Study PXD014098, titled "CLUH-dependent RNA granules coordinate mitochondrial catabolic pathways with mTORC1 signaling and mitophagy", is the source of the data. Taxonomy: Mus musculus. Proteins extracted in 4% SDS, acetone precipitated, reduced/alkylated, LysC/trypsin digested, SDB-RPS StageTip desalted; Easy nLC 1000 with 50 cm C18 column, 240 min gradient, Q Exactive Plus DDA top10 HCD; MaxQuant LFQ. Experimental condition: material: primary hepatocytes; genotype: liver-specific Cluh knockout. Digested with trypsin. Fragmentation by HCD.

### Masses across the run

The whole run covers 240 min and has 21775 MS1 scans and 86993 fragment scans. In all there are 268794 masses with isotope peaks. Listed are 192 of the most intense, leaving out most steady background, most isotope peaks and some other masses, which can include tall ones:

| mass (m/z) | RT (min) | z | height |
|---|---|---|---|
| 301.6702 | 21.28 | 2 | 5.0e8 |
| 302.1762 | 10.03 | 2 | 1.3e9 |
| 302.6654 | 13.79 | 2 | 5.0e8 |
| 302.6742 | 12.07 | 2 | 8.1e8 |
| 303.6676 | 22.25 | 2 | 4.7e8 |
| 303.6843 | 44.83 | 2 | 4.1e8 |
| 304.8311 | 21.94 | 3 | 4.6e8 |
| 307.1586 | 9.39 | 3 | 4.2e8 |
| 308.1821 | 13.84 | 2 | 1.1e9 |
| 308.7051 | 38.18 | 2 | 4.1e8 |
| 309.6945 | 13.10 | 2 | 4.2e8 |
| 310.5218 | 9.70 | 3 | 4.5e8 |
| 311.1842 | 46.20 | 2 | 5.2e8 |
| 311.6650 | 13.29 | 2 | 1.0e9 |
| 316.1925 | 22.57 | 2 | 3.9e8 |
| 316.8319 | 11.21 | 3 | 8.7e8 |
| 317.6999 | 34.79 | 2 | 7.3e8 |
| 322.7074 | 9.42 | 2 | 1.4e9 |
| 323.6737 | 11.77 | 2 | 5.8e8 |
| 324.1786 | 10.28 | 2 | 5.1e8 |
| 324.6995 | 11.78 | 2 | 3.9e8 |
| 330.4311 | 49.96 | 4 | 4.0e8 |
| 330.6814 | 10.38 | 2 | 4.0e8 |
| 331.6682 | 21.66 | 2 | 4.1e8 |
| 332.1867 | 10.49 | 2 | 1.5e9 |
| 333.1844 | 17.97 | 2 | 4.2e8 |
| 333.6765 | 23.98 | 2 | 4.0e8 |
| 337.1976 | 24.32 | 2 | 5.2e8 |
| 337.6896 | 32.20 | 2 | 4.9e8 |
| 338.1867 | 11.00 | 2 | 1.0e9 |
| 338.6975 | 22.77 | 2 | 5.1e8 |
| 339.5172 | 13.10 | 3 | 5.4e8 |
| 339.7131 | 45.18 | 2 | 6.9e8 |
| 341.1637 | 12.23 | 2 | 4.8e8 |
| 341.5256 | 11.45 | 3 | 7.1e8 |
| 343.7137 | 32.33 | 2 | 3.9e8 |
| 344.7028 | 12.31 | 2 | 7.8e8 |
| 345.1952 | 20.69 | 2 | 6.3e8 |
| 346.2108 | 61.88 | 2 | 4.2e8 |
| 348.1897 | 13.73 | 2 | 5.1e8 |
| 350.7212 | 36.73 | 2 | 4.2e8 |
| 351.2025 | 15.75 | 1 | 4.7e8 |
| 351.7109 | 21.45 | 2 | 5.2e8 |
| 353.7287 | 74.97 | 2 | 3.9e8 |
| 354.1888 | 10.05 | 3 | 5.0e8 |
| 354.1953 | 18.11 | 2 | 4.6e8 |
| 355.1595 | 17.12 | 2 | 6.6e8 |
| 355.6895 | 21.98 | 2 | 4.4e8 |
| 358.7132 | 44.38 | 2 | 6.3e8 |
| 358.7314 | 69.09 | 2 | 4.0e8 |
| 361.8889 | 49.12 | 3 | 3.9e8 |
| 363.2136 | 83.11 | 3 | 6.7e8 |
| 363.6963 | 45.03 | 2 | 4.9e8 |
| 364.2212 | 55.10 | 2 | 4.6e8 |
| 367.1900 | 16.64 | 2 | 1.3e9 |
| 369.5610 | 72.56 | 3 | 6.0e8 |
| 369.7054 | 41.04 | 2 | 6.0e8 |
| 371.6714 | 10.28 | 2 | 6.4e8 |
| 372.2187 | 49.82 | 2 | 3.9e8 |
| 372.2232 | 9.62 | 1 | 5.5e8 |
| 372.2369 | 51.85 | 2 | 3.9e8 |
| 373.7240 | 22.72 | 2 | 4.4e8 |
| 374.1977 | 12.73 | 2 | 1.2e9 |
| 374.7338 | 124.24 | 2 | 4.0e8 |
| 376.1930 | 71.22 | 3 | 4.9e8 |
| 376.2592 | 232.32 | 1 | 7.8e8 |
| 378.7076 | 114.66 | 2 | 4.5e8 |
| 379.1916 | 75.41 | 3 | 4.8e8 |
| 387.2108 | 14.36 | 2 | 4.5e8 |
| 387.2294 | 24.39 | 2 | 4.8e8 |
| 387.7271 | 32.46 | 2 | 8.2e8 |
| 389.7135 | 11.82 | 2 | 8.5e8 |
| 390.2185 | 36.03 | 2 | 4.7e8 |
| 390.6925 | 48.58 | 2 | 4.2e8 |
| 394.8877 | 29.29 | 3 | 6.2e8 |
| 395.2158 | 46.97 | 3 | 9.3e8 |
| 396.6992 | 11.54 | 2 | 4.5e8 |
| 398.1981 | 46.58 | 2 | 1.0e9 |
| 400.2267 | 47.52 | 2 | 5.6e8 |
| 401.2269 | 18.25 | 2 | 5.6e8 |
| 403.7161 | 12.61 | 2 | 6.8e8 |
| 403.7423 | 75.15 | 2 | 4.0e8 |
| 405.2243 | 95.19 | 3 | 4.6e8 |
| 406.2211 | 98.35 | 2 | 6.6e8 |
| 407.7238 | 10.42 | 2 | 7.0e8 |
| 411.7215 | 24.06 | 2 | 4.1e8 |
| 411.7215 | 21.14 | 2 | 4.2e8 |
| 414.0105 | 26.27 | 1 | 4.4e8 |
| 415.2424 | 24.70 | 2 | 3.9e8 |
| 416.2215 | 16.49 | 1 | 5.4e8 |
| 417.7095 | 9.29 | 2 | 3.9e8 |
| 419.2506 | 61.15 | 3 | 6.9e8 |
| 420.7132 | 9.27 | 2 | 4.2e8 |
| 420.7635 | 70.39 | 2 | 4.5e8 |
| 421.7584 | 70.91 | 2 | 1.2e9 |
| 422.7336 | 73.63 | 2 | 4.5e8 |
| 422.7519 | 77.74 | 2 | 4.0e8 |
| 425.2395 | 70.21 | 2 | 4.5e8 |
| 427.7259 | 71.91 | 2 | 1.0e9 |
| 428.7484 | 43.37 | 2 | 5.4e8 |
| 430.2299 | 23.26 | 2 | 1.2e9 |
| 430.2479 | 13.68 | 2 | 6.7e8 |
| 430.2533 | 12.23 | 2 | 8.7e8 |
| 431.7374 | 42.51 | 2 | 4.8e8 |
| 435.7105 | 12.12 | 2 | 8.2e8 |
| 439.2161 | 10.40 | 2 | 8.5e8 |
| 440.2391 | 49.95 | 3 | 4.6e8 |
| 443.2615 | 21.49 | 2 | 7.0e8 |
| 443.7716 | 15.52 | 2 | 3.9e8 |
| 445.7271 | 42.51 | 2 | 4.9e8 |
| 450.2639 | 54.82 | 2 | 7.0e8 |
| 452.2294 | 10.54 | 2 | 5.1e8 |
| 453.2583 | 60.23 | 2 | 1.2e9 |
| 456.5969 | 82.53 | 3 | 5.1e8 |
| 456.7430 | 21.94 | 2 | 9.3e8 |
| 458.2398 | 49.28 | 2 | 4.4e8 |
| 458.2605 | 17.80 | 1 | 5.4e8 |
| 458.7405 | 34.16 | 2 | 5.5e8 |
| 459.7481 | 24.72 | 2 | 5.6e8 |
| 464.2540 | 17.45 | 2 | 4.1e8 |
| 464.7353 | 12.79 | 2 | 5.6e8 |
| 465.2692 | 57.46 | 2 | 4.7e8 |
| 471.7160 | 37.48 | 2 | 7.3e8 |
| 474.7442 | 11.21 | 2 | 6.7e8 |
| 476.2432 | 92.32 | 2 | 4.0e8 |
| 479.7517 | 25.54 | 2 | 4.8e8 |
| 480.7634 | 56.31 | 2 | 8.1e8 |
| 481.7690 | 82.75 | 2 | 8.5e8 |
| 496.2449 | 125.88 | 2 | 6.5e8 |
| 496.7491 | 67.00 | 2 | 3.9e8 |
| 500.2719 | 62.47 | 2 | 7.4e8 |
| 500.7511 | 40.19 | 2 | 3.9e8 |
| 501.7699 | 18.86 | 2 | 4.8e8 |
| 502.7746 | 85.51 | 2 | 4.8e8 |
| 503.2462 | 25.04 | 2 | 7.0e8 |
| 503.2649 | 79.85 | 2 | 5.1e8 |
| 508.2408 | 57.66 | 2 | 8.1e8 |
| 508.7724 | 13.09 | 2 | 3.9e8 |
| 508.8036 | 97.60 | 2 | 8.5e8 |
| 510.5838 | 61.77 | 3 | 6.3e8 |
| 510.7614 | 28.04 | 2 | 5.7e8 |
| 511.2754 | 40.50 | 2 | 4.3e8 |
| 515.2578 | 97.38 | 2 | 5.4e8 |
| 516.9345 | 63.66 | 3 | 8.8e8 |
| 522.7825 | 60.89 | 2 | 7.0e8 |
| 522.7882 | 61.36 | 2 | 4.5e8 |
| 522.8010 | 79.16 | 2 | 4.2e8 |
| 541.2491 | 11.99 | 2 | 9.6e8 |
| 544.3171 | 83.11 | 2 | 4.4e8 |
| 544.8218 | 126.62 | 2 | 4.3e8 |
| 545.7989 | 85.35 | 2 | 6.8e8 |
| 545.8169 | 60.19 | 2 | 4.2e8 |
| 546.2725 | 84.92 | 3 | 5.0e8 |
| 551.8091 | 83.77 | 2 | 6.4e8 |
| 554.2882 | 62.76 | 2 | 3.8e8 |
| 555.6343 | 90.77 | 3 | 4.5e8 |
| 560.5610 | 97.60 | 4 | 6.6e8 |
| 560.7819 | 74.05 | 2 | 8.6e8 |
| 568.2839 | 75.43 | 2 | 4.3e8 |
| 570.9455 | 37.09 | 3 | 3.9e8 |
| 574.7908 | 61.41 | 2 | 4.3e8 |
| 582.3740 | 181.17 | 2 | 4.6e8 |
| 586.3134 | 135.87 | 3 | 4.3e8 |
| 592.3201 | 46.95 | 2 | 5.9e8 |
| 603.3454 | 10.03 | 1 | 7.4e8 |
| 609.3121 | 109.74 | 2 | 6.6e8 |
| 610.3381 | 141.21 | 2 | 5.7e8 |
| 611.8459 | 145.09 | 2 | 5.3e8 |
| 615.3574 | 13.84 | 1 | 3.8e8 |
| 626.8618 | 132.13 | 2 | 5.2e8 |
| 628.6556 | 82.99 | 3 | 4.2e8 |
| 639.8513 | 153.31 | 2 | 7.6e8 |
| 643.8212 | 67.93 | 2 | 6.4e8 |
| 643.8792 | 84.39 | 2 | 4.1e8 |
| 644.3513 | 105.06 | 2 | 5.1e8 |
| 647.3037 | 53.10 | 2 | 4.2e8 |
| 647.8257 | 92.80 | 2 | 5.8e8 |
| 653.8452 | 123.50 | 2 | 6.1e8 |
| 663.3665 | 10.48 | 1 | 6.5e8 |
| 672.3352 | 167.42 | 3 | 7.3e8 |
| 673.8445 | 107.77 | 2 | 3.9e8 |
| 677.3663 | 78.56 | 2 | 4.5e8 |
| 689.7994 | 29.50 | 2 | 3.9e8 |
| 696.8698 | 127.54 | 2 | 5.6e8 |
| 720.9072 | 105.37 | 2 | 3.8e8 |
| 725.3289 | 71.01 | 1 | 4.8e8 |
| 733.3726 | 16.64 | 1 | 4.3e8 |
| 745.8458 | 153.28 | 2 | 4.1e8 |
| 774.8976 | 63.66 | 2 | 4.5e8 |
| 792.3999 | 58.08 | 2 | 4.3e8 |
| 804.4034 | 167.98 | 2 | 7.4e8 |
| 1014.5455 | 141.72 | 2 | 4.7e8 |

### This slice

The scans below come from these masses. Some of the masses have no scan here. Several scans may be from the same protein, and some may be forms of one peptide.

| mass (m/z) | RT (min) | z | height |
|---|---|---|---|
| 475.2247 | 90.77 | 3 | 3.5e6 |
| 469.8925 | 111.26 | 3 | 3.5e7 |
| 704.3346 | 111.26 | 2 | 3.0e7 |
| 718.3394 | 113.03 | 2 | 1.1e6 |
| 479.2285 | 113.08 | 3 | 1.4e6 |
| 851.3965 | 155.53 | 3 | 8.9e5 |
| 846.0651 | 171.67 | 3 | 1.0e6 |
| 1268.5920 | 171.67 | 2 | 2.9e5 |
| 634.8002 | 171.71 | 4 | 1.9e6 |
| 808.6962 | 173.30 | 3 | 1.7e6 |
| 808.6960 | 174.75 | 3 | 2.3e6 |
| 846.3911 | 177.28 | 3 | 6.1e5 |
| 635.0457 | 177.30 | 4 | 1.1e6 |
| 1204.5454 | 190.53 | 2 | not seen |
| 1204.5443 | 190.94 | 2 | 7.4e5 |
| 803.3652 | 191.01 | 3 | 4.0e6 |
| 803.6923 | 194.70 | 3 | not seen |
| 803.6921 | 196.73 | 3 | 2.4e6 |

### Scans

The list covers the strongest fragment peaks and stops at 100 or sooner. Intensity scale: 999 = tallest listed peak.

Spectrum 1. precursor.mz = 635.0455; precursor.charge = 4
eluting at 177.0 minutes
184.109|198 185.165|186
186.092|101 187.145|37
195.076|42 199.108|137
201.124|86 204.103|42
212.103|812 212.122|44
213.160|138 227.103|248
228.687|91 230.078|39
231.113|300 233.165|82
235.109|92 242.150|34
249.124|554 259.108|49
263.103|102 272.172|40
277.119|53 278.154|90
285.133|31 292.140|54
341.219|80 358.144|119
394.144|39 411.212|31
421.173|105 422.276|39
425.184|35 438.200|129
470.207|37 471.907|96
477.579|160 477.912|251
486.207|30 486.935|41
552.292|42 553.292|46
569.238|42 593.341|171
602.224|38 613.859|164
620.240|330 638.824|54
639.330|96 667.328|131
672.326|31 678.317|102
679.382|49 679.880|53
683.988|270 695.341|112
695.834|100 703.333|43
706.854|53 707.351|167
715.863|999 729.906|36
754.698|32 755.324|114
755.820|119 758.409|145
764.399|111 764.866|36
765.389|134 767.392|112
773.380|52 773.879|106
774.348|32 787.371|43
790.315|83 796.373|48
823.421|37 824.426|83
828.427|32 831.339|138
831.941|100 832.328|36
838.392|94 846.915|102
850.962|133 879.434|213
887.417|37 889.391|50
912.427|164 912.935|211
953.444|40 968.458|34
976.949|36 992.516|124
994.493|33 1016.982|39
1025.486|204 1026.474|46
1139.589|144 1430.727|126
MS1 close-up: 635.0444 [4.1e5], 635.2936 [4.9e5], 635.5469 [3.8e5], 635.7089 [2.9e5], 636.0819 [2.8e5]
Possible sequences:
1. EFPNPEMFDPGHFLNGN(+0.98)GNFKK 75%
2. EFPNPEMFDPGHFLN(+0.98)GNGNFKK 20%
Localization is not certain.
Protein: Cytochrome P450 2C29 (Cyp2c29, Q64458)
Peak labels for the first candidate: 715.863 is y13²⁺ | 249.124 is a2 | 620.240 is int PEMFD | 683.988 is y18³⁺ | 477.912 is y13³⁺ 13C | 879.434 is y8 | 912.935 is y16²⁺ 13C | 1025.486 is y18²⁺ | 593.341 is y5 | 707.351 is y13-NH3²⁺ | 912.427 is y16²⁺ | 477.579 is y13³⁺ | 1139.589 is y10 | 765.389 is y7 | 667.328 is y12²⁺ | 438.200 is int PNPE | 1430.727 is y13 | 992.516 is y9 | 358.144 is int PEM | 846.915 is y15²⁺ | 838.392 is y15-NH3²⁺ | 292.140 is int PGH | 638.824 is y11²⁺ | 277.119 is b2 | 773.380 is y14²⁺ | 259.108 is b2-H2O | 552.292 is int PGHFL | 569.238 is int PNPEM | 422.276 is y3 | 394.144 is int MFD | 1016.982 is y18-NH3²⁺ | 230.078 is int GN(+0.98)G | 470.207 is b4-H2O | 976.949 is y17²⁺ | 764.866 is y14-NH3²⁺

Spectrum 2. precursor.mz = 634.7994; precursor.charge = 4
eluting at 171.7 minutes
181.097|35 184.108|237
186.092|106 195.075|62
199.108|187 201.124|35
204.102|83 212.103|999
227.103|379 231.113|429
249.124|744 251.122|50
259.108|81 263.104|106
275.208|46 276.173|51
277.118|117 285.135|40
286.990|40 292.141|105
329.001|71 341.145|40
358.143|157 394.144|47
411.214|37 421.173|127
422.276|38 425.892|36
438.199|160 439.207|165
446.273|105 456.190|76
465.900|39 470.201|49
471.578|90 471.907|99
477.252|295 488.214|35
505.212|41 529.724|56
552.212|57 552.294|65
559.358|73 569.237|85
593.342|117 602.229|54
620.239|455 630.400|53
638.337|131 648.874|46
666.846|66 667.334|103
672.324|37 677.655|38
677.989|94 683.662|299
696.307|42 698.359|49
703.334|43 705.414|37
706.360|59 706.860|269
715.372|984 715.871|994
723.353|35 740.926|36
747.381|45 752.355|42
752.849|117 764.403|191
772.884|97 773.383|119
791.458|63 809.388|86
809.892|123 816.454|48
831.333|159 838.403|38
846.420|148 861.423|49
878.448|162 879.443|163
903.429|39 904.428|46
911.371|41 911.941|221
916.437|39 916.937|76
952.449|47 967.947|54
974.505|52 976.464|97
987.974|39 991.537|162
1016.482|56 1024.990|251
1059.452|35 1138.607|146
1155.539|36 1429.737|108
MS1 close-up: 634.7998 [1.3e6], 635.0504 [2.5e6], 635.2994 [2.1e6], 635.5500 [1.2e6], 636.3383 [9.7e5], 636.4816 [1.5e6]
Possible sequences:
1. EFPNPEMFDPGHFLNGNGNFKK 99%
Protein: Cytochrome P450 2C29 (Cyp2c29, Q64458)
Peak labels: 715.871 is y13²⁺ 13C | 715.372 is y13²⁺ | 249.124 is a2 | 620.239 is int PEMFD | 683.662 is y18³⁺ | 477.252 is y13³⁺ | 706.860 is y13-NH3²⁺ | 1024.990 is y18²⁺ | 911.941 is y16²⁺ | 764.403 is y7 | 439.207 is int PGHF | 991.537 is y9 | 878.448 is y8 | 438.199 is int PNPE | 358.143 is int PEM | 846.420 is y15²⁺ | 1138.607 is y10 | 638.337 is y11²⁺ | 773.383 is y14²⁺ 13C | 277.118 is b2 | 593.342 is y5 | 1429.737 is y13 | 292.141 is int PGH | 976.464 is y17²⁺ | 772.884 is y14²⁺ | 569.237 is int PNPEM | 259.108 is b2-H2O | 666.846 is y12²⁺ | 552.294 is int PGHFL | 1016.482 is y18-NH3²⁺ | 967.947 is y17-NH3²⁺ | 974.505 is y9-NH3 | 861.423 is y8-NH3 | 470.201 is b4-H2O | 394.144 is int MFD | 275.208 is y2 | 747.381 is y7-NH3 | 696.307 is b6-H2O | 505.212 is int PEMF | 341.145 is int NPE | 903.429 is y16-NH3²⁺ | 422.276 is y3 | 425.892 is y11³⁺ | 488.214 is b4

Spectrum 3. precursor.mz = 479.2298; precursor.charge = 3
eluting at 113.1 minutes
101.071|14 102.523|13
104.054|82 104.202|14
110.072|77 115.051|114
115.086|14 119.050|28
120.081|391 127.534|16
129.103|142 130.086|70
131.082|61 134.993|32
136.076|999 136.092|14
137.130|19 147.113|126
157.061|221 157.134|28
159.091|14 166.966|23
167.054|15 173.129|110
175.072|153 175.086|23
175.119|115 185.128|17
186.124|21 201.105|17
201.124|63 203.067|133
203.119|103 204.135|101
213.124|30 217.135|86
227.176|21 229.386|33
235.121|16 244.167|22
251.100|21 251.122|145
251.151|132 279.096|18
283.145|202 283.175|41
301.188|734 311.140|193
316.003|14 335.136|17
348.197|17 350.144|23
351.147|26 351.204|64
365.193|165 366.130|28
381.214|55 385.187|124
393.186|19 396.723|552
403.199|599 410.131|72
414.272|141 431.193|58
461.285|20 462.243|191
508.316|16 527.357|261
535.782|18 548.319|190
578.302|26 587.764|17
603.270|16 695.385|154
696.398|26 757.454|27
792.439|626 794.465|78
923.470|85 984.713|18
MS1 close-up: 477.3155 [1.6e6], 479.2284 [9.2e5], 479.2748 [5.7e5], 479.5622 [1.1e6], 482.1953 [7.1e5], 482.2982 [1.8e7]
Possible sequences:
1. SDYFMPFSTGKR 99%
Protein: Cytochrome P450 2C29 (Cyp2c29, Q64458) (or a close relative)
Peak labels: 136.076 is Y immonium | 792.439 is y7 | 396.723 is y7²⁺ | 120.081 is F immonium | 283.145 is int YF-CO | 311.140 is int YF | 462.243 is y8²⁺ | 548.319 is y5 | 695.385 is y6 | 175.072 is a2 | 203.067 is b2 | 175.119 is y1 | 104.054 is M immonium | 366.130 is b3 | 186.124 is int GK | 461.285 is y4 | 535.782 is y9²⁺ | 279.096 is int DY | 348.197 is y6²⁺

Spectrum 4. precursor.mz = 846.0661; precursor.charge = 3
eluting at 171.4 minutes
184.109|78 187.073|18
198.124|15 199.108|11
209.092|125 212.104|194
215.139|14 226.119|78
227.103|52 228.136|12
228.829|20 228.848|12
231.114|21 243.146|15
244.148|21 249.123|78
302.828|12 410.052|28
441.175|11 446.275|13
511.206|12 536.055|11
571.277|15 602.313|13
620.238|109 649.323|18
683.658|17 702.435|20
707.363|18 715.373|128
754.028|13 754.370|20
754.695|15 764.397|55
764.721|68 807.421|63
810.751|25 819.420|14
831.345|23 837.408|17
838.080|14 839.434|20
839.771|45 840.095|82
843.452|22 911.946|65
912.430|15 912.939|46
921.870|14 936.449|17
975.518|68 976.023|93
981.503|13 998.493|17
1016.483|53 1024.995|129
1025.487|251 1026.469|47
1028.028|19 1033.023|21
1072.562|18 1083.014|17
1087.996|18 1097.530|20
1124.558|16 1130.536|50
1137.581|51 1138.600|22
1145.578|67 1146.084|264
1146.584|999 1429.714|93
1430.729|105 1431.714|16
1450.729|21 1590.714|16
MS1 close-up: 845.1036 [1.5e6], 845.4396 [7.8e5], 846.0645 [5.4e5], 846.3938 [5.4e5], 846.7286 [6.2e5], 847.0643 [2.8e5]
Same neutral mass as scan 2, at another charge and at about the same time. Shared peaks include scan 2's y7, y10, y13, y13²⁺, y16²⁺ and y18²⁺.
Possible sequences:
1. EFPNPEMFDPGHFLNGNGNFKK 90%
Protein: Cytochrome P450 2C29 (Cyp2c29, Q64458)
Peak labels: 1025.487 is y18²⁺ 13C | 1024.995 is y18²⁺ | 715.373 is y13²⁺ | 1430.729 is y13 13C | 1429.714 is y13 | 249.123 is a2 | 911.946 is y16²⁺ | 764.397 is y7 | 1016.483 is y18-NH3²⁺ | 1130.536 is y20²⁺ | 1138.600 is y10 | 837.408 is y15-H2O²⁺ | 754.028 is y20³⁺

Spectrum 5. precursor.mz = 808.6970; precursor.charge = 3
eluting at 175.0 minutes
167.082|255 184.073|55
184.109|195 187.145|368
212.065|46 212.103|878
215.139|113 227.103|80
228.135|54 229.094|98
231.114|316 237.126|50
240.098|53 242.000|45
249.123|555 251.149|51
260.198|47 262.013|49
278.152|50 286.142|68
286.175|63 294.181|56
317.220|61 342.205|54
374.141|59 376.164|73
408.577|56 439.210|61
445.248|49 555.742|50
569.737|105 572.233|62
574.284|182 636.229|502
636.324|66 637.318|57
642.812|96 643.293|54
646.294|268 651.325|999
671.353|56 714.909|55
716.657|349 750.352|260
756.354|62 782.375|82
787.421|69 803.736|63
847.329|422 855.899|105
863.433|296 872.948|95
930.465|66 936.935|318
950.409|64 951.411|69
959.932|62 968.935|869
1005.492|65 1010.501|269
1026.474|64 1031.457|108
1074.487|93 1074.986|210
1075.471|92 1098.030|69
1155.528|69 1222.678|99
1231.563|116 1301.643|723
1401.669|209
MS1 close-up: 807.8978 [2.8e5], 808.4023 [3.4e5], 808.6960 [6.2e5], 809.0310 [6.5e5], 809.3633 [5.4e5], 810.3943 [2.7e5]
Against scan 4, the neutral mass is about 112.11 Da lighter. Moved by the same mass, divided by the ion's charge: scan 4's y16²⁺ to 855.899 (y15²⁺ here), y18²⁺ to 968.935 (y17²⁺ here), y20²⁺ to 1074.487 (y19²⁺ here), y20³⁺ to 716.657 (y19³⁺ here).
Possible sequences:
1. EFPNPEM(+15.99)FDPGHFLNGNGNFK 99%
Protein: Cytochrome P450 2C29 (Cyp2c29, Q64458)
Peak labels: 651.325 is y12²⁺ | 968.935 is y17²⁺ | 1301.643 is y12 | 249.123 is a2 | 636.229 is int PEM(+15.99)FD | 716.657 is y19³⁺ | 936.935 is y17-CH4SO²⁺ | 863.433 is y8 | 1010.501 is y9 | 750.352 is y7 | 1074.986 is y19²⁺ 13C | 574.284 is y10²⁺ | 855.899 is y15²⁺ | 229.094 is int GNG | 642.812 is y12-NH3²⁺ | 1074.487 is y19²⁺ | 782.375 is y14²⁺ | 959.932 is y17-H2O²⁺ | 439.210 is int PGHF | 374.141 is int PEM(+15.99) | 294.181 is y2

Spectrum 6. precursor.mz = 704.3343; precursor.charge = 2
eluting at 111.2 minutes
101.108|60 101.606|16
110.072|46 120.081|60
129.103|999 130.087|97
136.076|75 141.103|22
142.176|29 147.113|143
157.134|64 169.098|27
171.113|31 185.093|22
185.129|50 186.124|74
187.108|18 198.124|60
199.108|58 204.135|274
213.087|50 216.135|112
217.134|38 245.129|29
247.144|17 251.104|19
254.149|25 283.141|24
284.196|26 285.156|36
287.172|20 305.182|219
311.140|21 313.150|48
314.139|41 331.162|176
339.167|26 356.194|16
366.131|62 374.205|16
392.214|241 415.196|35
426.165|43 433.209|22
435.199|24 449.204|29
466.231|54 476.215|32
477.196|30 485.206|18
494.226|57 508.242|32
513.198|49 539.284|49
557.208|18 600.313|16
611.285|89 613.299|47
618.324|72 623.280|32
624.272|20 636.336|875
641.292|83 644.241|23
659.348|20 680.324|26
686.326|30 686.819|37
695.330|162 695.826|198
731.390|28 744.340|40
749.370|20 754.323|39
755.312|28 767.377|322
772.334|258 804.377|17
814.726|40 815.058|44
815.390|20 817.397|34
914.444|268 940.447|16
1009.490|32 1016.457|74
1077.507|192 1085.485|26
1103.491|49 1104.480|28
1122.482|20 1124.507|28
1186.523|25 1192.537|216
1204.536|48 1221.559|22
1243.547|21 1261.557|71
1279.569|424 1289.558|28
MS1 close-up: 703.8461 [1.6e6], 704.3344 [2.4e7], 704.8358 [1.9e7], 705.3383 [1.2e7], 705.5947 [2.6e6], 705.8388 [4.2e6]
Possible sequences:
1. KSDYFMPFSTGK 99%
Protein: Cytochrome P450 2C29 (Cyp2c29, Q64458) (or a close relative)
Peak labels: 129.103 is y1-H2O | 636.336 is y6 | 1279.569 is y11 | 767.377 is y7 | 204.135 is y2 | 914.444 is y8 | 772.334 is b6 | 392.214 is y4 | 305.182 is y3 | 1192.537 is y10 | 695.826 is parent-NH3²⁺ | 1077.507 is y9 | 331.162 is b3 | 695.330 is parent-H2O²⁺ | 147.113 is y1 | 216.135 is b2 | 130.087 is y1-NH3 | 641.292 is b5 | 136.076 is Y immonium | 186.124 is y2-H2O | 1016.457 is b8 | 618.324 is y6-H2O | 1261.557 is b11 | 366.131 is int SDY | 120.081 is F immonium | 101.108 is a1 | 198.124 is b2-H2O | 199.108 is b2-NH3 | 494.226 is b4 | 466.231 is a4 | 513.198 is int SDYF | 539.284 is y5 | 1103.491 is b9 | 313.150 is b3-H2O | 1204.536 is b10 | 613.299 is a5 | 426.165 is int DYF | 314.139 is b3-NH3 | 744.340 is a6 | 754.323 is b6-H2O | 217.134 is int PF-CO | 623.280 is b5-H2O | 476.215 is b4-H2O | 477.196 is b4-NH3 | 245.129 is int PF | 755.312 is b6-NH3 | 1085.485 is b9-H2O | 1186.523 is b10-H2O | 435.199 is b7²⁺ | 433.209 is int PFST | 1243.547 is b11-H2O | 311.140 is int YF | 749.370 is y7-H2O | 624.272 is b5-NH3 | 287.172 is y3-H2O | 557.208 is int DYFM | 187.108 is y2-NH3 | 374.205 is y4-H2O

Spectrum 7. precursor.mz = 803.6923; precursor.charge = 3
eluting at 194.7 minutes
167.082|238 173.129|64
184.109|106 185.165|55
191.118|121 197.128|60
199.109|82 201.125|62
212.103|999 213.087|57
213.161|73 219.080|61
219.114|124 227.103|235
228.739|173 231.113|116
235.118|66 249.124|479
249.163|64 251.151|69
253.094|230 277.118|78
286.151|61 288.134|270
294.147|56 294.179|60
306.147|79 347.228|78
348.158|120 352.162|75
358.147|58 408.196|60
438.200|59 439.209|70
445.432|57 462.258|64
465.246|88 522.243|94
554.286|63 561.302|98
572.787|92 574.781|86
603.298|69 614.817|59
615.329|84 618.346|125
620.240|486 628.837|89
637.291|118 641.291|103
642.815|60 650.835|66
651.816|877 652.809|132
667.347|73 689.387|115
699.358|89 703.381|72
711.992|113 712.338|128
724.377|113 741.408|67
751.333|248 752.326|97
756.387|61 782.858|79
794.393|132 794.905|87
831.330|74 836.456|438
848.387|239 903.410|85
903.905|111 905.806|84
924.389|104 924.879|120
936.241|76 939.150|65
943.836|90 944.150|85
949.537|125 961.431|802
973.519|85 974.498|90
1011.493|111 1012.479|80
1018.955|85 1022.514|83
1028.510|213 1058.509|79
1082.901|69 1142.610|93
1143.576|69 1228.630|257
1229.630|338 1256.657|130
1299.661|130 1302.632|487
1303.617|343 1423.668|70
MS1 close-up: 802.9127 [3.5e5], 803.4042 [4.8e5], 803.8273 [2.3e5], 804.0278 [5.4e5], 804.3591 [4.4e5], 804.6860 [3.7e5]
Against scan 5, the neutral mass is about 15.01 Da lighter. The peaks in common include that scan's y2. Shifted by that mass, divided by the ion's charge: scan 5's y15²⁺ to 848.387, y17²⁺ to 961.431.
Possible sequences:
1. EFPNPEMFDPGHFLNGN(+0.98)GNFK 85%
2. EFPNPEMFDPGHFLN(+0.98)GNGNFK 10%
Localization is not certain.
Protein: Cytochrome P450 2C29 (Cyp2c29, Q64458)
Peak labels for the first candidate: 651.816 is y12²⁺ | 961.431 is y17²⁺ | 1302.632 is y12 | 620.240 is int PEMFD | 249.124 is a2 | 751.333 is y7 | 848.387 is y15²⁺ | 637.291 is y6 | 1011.493 is y9 | 903.905 is y16-H2O²⁺ | 465.246 is y4 | 574.781 is y10²⁺ | 782.858 is y14²⁺ | 277.118 is b2 | 439.209 is int PGHF | 603.298 is y11²⁺ | 294.179 is y2 | 438.200 is int PNPE | 358.147 is int PEM

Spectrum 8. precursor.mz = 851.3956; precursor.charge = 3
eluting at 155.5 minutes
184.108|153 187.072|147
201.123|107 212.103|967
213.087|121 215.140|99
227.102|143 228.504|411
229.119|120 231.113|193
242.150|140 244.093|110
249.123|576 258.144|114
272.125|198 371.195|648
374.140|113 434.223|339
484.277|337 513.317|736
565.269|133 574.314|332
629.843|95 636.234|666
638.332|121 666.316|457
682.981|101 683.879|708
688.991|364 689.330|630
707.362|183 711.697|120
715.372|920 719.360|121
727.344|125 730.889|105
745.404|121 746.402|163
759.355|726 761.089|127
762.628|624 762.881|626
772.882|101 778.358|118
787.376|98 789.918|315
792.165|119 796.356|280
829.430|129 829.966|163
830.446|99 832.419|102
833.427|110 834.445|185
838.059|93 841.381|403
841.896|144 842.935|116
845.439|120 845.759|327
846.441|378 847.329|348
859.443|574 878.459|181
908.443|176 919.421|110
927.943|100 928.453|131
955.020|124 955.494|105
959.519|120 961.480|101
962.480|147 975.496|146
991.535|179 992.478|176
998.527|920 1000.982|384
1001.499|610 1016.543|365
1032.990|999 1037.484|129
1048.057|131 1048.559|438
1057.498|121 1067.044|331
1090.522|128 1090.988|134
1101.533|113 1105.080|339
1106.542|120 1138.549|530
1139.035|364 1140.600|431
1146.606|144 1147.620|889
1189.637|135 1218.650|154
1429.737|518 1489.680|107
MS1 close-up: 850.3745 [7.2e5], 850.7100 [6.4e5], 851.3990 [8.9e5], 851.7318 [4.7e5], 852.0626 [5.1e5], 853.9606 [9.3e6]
Relative to scan 4, this peptide measures about 15.99 Da heavier. Shared peaks include scan 4's y13 and y13²⁺. Shifted by that mass, divided by the ion's charge: scan 4's y18²⁺ to 1032.990, y20²⁺ to 1138.549, y20³⁺ to 759.355.
Possible sequences:
1. EFPNPEM(+15.99)FDPGHFLNGNGNFKK 90%
Protein: Cytochrome P450 2C29 (Cyp2c29, Q64458)
Peak labels: 1032.990 is y18²⁺ | 715.372 is y13²⁺ | 759.355 is y20³⁺ | 249.123 is a2 | 1138.549 is y20²⁺ | 1429.737 is y13 | 1000.982 is y18-CH4SO²⁺ | 878.459 is y8 | 991.535 is y9 | 638.332 is y11²⁺ | 1106.542 is y20-CH4SO²⁺ | 772.882 is y14²⁺

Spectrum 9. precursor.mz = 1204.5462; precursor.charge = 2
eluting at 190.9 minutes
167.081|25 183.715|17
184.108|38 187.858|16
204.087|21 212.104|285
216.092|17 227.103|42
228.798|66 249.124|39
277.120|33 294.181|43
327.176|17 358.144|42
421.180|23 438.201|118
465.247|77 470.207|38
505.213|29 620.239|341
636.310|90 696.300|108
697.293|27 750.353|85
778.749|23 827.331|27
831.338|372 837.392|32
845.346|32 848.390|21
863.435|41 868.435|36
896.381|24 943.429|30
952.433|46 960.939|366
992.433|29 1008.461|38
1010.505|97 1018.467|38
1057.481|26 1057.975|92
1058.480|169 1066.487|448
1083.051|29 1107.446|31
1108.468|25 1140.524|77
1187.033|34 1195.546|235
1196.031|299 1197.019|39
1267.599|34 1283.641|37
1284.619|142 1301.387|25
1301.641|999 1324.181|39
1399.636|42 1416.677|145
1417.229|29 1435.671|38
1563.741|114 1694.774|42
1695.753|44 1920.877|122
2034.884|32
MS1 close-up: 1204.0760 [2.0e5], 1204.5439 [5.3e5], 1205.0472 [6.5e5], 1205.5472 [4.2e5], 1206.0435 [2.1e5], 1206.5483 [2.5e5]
Compared with scan 7, this peptide measures about 0.98 Da lighter. The peaks in common include scan 7's b2, y2 and y4. Shifted by that mass, divided by the ion's charge: that scan's y6 to 636.310, y7 to 750.353, y9 to 1010.505, y12 to 1301.641, y17²⁺ to 960.939.
Possible sequences:
1. EFPNPEMFDPGHFLNGNGNFK 99%
Protein: Cytochrome P450 2C29 (Cyp2c29, Q64458)
Peak labels: 1301.641 is y12 | 1066.487 is y19²⁺ | 960.939 is y17²⁺ | 620.239 is int PEMFD | 1196.031 is parent-NH3²⁺ | 212.104 is int PN | 1195.546 is parent-H2O²⁺ | 1058.480 is b19²⁺ 13C | 1416.677 is y13 | 1284.619 is y12-NH3 | 1920.877 is y17 | 438.201 is int PNPE | 1563.741 is y14 | 696.300 is b6-H2O | 1010.505 is y9 | 1057.975 is b19²⁺ | 636.310 is y6 | 750.353 is y7 | 465.247 is y4 | 952.433 is y17-NH3²⁺ | 294.181 is y2 | 358.144 is int PEM | 227.103 is int PE | 1694.774 is y15 | 1399.636 is y13-NH3 | 863.435 is y8 | 249.124 is a2 | 184.108 is int PN-CO | 470.207 is b4-H2O | 277.120 is b2 | 845.346 is b7 | 2034.884 is y18 | 1107.446 is b9 | 505.213 is int PEMF | 992.433 is b8 | 697.293 is b6-NH3 | 827.331 is b7-H2O | 1057.481 is y19-H2O²⁺

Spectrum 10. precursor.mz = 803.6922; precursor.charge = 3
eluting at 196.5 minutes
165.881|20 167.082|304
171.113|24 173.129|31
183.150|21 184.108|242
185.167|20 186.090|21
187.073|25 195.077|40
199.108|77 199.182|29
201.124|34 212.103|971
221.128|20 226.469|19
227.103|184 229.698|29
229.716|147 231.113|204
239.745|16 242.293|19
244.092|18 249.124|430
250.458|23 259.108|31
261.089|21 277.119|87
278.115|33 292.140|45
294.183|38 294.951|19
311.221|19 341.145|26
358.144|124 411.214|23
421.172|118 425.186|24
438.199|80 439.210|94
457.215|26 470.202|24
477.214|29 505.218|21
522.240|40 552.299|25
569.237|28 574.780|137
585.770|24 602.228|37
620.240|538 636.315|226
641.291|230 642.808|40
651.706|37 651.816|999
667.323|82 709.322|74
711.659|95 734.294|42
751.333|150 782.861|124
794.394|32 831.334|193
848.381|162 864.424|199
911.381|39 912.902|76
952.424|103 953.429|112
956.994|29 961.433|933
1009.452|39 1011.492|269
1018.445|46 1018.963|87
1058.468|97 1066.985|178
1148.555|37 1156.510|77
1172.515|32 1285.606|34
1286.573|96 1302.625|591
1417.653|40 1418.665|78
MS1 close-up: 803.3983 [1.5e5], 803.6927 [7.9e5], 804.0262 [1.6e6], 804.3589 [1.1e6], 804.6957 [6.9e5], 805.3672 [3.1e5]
Same precursor as scan 7, but 2 min later. A modification may sit on another residue here, which would move the fragments between the two sites. Recurring here: scan 7's y7, y9, y10²⁺, y12, y12²⁺, y14²⁺, y15²⁺ and y17²⁺.
Possible sequences:
1. EFPNPEMFDPGHFLN(+0.98)GNGNFK 98%
Protein: Cytochrome P450 2C29 (Cyp2c29, Q64458)
Peak labels: 651.816 is y12²⁺ | 212.103 is int PN | 961.433 is y17²⁺ | 1302.625 is y12 | 620.240 is int PEMFD | 249.124 is a2 | 1011.492 is y9 | 184.108 is int PN-CO | 636.315 is y6 | 864.424 is y8 | 227.103 is int PE | 1066.985 is y19²⁺ | 848.381 is y15²⁺ | 751.333 is y7 | 574.780 is y10²⁺ | 782.861 is y14²⁺ | 358.144 is int PEM | 952.424 is y17-H2O²⁺ | 1058.468 is b19²⁺ | 711.659 is y19³⁺ | 439.210 is int PGHF | 277.119 is b2 | 667.323 is int PGHFLN(+0.98) | 438.199 is int PNPE | 199.108 is int PE-CO | 912.902 is y16²⁺ | 709.322 is y13²⁺ | 1018.445 is y18²⁺ | 292.140 is int PGH | 1417.653 is y13 | 1009.452 is y18-H2O²⁺ | 294.183 is y2 | 1148.555 is y10 | 1285.606 is y12-NH3 | 259.108 is b2-H2O | 569.237 is int PNPEM | 341.145 is int NPE | 552.299 is int PGHFL | 470.202 is b4-H2O | 261.089 is int EM

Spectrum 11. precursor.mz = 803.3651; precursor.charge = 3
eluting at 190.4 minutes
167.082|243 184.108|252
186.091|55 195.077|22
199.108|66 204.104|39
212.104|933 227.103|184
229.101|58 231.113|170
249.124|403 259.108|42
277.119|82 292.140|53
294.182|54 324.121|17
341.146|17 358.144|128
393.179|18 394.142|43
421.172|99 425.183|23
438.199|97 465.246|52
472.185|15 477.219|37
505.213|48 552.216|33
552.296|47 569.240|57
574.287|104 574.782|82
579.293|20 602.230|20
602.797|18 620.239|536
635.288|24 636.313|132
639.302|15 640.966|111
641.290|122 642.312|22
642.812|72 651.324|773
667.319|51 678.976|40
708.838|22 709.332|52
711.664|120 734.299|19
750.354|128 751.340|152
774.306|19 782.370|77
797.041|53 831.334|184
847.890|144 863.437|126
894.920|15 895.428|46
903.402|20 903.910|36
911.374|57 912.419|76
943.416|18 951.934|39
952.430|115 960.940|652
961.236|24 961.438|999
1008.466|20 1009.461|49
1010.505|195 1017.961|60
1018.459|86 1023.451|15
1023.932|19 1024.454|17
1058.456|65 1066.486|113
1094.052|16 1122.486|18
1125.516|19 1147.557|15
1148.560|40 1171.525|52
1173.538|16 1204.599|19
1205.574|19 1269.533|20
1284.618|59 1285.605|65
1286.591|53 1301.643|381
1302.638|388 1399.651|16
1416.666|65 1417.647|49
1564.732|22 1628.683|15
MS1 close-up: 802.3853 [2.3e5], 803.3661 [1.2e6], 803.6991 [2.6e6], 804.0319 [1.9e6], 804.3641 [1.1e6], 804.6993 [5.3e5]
Same neutral mass as scan 9, at another charge. The peaks in common include scan 9's y6, y7, y8, y9, y12, y13, y17²⁺ and y19²⁺.
Possible sequences:
1. EFPNPEMFDPGHFLNGNGNFK 99%
Protein: Cytochrome P450 2C29 (Cyp2c29, Q64458)
Peak labels: 961.438 is y17²⁺ 13C | 651.324 is y12²⁺ | 960.940 is y17²⁺ | 620.239 is int PEMFD | 249.124 is a2 | 1302.638 is y12 13C | 1301.643 is y12 | 1010.505 is y9 | 847.890 is y15²⁺ | 636.313 is y6 | 358.144 is int PEM | 750.354 is y7 | 863.437 is y8 | 952.430 is y17-NH3²⁺ | 1066.486 is y19²⁺ | 574.287 is y10²⁺ | 438.199 is int PNPE | 1018.459 is y18²⁺ 13C | 277.119 is b2 | 782.370 is y14²⁺ | 912.419 is y16²⁺ | 642.812 is y12-NH3²⁺ | 1416.666 is y13 | 1017.961 is y18²⁺ | 1284.618 is y12-NH3 | 569.240 is int PNPEM | 294.182 is y2 | 292.140 is int PGH | 465.246 is y4 | 505.213 is int PEMF | 552.296 is int PGHFL | 394.142 is int MFD | 259.108 is b2-H2O | 678.976 is y18³⁺ | 951.934 is y17-H2O²⁺ | 903.910 is y16-H2O²⁺ 13C | 708.838 is y13²⁺ | 579.293 is y5 | 903.402 is y16-H2O²⁺ | 1204.599 is y11 | 1122.486 is b20-H2O²⁺ | 602.797 is y11²⁺ | 341.146 is int NPE | 1399.651 is y13-NH3 | 1147.557 is y10 | 472.185 is int NPEM

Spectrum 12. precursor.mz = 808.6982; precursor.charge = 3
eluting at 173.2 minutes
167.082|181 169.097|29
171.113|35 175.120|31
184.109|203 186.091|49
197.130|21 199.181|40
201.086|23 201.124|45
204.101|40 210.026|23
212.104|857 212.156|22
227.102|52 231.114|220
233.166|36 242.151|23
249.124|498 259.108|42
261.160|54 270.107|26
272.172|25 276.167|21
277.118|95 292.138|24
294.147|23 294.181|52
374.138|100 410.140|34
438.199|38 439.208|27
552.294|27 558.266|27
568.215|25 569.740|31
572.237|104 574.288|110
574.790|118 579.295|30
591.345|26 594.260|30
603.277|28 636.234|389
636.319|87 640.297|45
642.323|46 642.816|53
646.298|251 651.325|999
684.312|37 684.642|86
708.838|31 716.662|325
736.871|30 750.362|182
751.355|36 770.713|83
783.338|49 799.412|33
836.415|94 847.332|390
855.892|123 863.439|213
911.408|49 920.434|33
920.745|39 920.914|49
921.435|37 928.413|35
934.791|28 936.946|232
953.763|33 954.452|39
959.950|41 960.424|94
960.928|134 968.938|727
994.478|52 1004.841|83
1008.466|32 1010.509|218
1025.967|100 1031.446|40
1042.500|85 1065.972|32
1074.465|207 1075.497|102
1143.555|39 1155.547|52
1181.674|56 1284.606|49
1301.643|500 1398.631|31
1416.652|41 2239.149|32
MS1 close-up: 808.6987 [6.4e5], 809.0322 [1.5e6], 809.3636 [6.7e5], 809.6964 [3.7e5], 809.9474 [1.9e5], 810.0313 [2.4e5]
The same precursor as scan 5, but 2 min earlier. Shared peaks include that scan's y8, y9, y10²⁺, y12, y12²⁺, y15²⁺, y17²⁺ and y19³⁺.
Possible sequences:
1. EFPNPEM(+15.99)FDPGHFLNGNGNFK 99%
Protein: Cytochrome P450 2C29 (Cyp2c29, Q64458)
Peak labels: 651.325 is y12²⁺ | 212.104 is int PN | 968.938 is y17²⁺ | 1301.643 is y12 | 249.124 is a2 | 636.234 is int PEM(+15.99)FD | 716.662 is y19³⁺ | 936.946 is y17-CH4SO²⁺ | 1010.509 is y9 | 863.439 is y8 | 184.109 is int PN-CO | 750.362 is y7 | 960.928 is y17-NH3²⁺ 13C | 855.892 is y15²⁺ | 574.790 is y10²⁺ 13C | 574.288 is y10²⁺ | 1025.967 is y18²⁺ | 374.138 is int PEM(+15.99) | 277.118 is b2 | 960.424 is y17-NH3²⁺ | 636.319 is y6 | 684.642 is y18³⁺ 13C | 261.160 is int FL | 642.816 is y12-NH3²⁺ | 227.102 is int PE | 294.181 is y2 | 911.408 is y16-H2O²⁺ | 1284.606 is y12-NH3 | 259.108 is b2-H2O | 1416.652 is y13 | 959.950 is y17-H2O²⁺ | 438.199 is int PNPE | 684.312 is y18³⁺ | 233.166 is int FL-CO | 410.140 is int M(+15.99)FD | 1065.972 is b19²⁺ | 708.838 is y13²⁺ | 579.295 is y5 | 439.208 is int PGHF | 552.294 is int PGHFL | 270.107 is int DPG

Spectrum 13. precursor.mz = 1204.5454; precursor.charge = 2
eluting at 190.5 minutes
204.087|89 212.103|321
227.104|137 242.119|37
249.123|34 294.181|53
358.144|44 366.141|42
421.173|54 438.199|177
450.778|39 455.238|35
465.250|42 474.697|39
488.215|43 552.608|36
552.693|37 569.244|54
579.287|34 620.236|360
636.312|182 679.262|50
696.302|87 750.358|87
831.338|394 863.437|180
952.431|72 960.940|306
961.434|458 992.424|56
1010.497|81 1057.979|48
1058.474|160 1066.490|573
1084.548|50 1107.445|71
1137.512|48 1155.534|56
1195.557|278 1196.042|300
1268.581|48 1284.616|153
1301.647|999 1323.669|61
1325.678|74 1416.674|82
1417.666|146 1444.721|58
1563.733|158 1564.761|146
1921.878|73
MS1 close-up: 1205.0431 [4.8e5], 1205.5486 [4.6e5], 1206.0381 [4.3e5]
The same precursor as scan 9 and at about the same time. Recurring here: that scan's y7, y8, y9, y12, y13, y14, y17²⁺ and y19²⁺.
Possible sequences:
1. EFPNPEMFDPGHFLNGNGNFK 99%
Protein: Cytochrome P450 2C29 (Cyp2c29, Q64458)
Peak labels: 1301.647 is y12 | 1066.490 is y19²⁺ | 961.434 is y17²⁺ 13C | 620.236 is int PEMFD | 212.103 is int PN | 960.940 is y17²⁺ | 1196.042 is parent-NH3²⁺ | 1195.557 is parent-H2O²⁺ | 636.312 is y6 | 863.437 is y8 | 438.199 is int PNPE | 1563.733 is y14 | 1284.616 is y12-NH3 | 227.104 is int PE | 696.302 is b6-H2O | 750.358 is y7 | 1416.674 is y13 | 1010.497 is y9 | 952.431 is y17-NH3²⁺ | 1107.445 is b9 | 992.424 is b8 | 569.244 is int PNPEM | 294.181 is y2 | 1057.979 is y19-NH3²⁺ | 358.144 is int PEM | 488.215 is b4 | 465.250 is y4 | 455.238 is int GHFL | 579.287 is y5 | 249.123 is a2

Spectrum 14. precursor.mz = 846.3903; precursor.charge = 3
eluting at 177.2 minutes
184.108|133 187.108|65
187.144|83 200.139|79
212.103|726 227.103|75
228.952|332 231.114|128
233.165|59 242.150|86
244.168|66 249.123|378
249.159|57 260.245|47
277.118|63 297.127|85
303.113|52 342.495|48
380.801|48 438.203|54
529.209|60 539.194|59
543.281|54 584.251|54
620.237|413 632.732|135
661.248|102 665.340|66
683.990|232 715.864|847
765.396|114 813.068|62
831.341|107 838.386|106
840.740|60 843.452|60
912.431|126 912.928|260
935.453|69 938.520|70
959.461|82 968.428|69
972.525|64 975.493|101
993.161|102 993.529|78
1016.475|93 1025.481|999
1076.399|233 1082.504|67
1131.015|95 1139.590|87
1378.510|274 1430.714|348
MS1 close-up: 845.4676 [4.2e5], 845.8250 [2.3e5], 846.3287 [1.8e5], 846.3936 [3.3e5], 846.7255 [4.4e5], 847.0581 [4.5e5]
Compared with scan 4, this peptide measures about 0.97 Da heavier. Moved by the same mass, divided by the ion's charge: scan 4's y10 to 1139.590, y13 to 1430.714, y13²⁺ to 715.864, y16²⁺ to 912.431, y18²⁺ to 1025.481.
Possible sequences:
1. EFPNPEMFDPGHFLNGN(+0.98)GNFKK 65%
2. EFPNPEMFDPGHFLNGNGN(+0.98)FKK 10%
Localization is not certain.
Protein: Cytochrome P450 2C29 (Cyp2c29, Q64458), if the peptide is right
Peak labels for the first candidate: 1025.481 is y18²⁺ | 715.864 is y13²⁺ | 212.103 is int PN | 620.237 is int PEMFD | 249.123 is a2 | 1430.714 is y13 | 912.928 is y16²⁺ 13C | 184.108 is int PN-CO | 912.431 is y16²⁺ | 765.396 is y7 | 975.493 is y9-NH3 | 1131.015 is y20²⁺ | 1016.475 is y18-H2O²⁺ | 1139.590 is y10 | 227.103 is int PE | 968.428 is y17-NH3²⁺ | 1082.504 is y19²⁺ | 277.118 is b2 | 438.203 is int PNPE

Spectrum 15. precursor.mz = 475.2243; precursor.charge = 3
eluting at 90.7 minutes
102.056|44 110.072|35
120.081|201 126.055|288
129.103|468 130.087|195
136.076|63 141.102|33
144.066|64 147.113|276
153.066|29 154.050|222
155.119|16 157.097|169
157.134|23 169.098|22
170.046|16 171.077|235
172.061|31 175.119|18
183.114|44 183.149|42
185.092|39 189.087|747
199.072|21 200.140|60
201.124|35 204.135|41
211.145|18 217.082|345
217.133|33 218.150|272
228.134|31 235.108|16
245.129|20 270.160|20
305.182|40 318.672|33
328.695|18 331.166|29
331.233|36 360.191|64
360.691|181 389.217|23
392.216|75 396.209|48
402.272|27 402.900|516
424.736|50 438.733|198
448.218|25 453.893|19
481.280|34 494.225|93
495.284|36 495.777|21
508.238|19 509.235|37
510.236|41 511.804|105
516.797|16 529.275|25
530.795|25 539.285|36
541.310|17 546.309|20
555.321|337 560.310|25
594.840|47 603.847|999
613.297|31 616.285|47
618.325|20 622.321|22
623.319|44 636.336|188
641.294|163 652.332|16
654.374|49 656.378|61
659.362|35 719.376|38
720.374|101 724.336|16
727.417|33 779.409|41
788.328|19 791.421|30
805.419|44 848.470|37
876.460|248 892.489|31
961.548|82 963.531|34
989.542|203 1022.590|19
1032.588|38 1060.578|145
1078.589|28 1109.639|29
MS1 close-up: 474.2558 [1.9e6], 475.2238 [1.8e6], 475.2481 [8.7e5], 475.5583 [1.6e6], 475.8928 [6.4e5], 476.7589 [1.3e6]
Against scan 6, this peptide measures about 16.00 Da heavier. Shared peaks include that scan's b4, b5, y1, y2, y3, y4, y5 and y6. Shifted by that mass: that scan's b6 to 788.328.
Possible sequences:
1. KSDYFM(+15.99)PFSTGK 99%
Protein: Cytochrome P450 2C29 (Cyp2c29, Q64458) (or a close relative)
Peak labels: 129.103 is y1-H2O | 147.113 is y1 | 120.081 is F immonium | 130.087 is y1-NH3 | 636.336 is y6 | 641.294 is b5 | 494.225 is b4 | 392.216 is y4 | 136.076 is Y immonium | 204.135 is y2 | 305.182 is y3 | 719.376 is y7-CH4SO | 539.285 is y5 | 318.672 is y6²⁺ | 613.297 is a5 | 331.166 is b3 | 618.325 is y6-H2O | 788.328 is b6 | 453.893 is parent-CH4SO³⁺ | 724.336 is b6-CH4SO

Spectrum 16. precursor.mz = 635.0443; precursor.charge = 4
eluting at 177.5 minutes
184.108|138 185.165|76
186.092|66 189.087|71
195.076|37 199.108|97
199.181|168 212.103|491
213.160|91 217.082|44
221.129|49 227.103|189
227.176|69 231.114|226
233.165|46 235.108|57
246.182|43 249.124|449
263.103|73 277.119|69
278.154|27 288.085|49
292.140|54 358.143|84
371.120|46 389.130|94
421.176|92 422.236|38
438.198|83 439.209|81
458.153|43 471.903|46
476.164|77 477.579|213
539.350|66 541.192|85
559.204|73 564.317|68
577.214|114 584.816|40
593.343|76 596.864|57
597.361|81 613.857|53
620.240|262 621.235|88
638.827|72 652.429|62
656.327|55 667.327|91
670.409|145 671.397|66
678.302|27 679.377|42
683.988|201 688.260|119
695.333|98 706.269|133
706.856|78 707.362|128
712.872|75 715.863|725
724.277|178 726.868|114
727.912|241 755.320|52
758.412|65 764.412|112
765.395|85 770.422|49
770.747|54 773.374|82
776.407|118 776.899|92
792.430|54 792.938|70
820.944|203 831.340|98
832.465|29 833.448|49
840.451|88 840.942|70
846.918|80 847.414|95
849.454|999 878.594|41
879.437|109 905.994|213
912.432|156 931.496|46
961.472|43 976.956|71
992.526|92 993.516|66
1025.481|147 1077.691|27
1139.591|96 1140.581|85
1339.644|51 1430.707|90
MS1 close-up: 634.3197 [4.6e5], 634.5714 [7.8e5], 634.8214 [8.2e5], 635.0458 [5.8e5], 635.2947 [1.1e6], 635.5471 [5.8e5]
Possible sequences:
1. EFPNPEMFDPGHFLN(+0.98)GNGNFKK 50%
2. EFPNPEMFDPGHFLNGN(+0.98)GNFKK 45%
Localization is not certain.
Protein: Cytochrome P450 2C29 (Cyp2c29, Q64458)
Peak labels for the first candidate: 715.863 is y13²⁺ | 249.124 is a2 | 620.240 is int PEMFD | 477.579 is y13³⁺ | 683.988 is y18³⁺ | 912.432 is y16²⁺ | 1025.481 is y18²⁺ | 707.362 is y13-NH3²⁺ | 764.412 is y7 | 879.437 is y8 | 1139.591 is y10 | 847.414 is y15²⁺ 13C | 992.526 is y9 | 667.327 is y12²⁺ | 1430.707 is y13 | 358.143 is int PEM | 438.198 is int PNPE | 773.374 is y14²⁺ | 439.209 is int PGHF | 846.918 is y15²⁺ | 593.343 is y5 | 638.827 is y11²⁺ | 976.956 is y17²⁺ | 277.119 is b2 | 292.140 is int PGH

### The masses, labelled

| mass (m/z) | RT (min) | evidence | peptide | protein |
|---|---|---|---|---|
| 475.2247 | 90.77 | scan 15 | KSDYFM(+15.99)PFSTGK | Cyp2c29 (or a close relative) |
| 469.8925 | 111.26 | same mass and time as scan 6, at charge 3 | KSDYFMPFSTGK | Cyp2c29 (or a close relative) |
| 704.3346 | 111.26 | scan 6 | KSDYFMPFSTGK | Cyp2c29 (or a close relative) |
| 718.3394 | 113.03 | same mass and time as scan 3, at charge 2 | SDYFMPFSTGKR | Cyp2c29 (or a close relative) |
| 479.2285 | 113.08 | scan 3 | SDYFMPFSTGKR | Cyp2c29 (or a close relative) |
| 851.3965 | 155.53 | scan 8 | EFPNPEM(+15.99)FDPGHFLNGNGNFKK | Cyp2c29 |
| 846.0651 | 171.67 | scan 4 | EFPNPEMFDPGHFLNGNGNFKK | Cyp2c29 |
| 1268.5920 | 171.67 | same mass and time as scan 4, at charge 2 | EFPNPEMFDPGHFLNGNGNFKK | Cyp2c29 |
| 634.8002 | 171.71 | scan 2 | EFPNPEMFDPGHFLNGNGNFKK | Cyp2c29 |
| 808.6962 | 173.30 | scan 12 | EFPNPEM(+15.99)FDPGHFLNGNGNFK | Cyp2c29 |
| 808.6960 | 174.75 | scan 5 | EFPNPEM(+15.99)FDPGHFLNGNGNFK | Cyp2c29 |
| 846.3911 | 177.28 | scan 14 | EFPNPEMFDPGHFLNGN(+0.98)GNFKK (uncertain) | Cyp2c29, if the peptide is right |
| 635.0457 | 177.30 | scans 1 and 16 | EFPNPEMFDPGHFLNGN(+0.98)GNFKK (site uncertain) | Cyp2c29 |
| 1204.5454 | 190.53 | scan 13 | EFPNPEMFDPGHFLNGNGNFK | Cyp2c29 |
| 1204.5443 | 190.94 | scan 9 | EFPNPEMFDPGHFLNGNGNFK | Cyp2c29 |
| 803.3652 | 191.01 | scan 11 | EFPNPEMFDPGHFLNGNGNFK | Cyp2c29 |
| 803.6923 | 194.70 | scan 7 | EFPNPEMFDPGHFLNGN(+0.98)GNFK (site uncertain) | Cyp2c29 |
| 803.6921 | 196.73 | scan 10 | EFPNPEMFDPGHFLN(+0.98)GNGNFK | Cyp2c29 |

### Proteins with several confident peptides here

- Scans 1, 2, 3, 4, 5, 6, 7, 8, 9, 10, 11, 12, 13, 15 and 16: 4 peptides of Cytochrome P450 2C29 (Cyp2c29, Q64458). These scans cover residues 400-433 of its 490 residues. 2 of the peptides could also come from a close relative. Scan 14 may belong here too.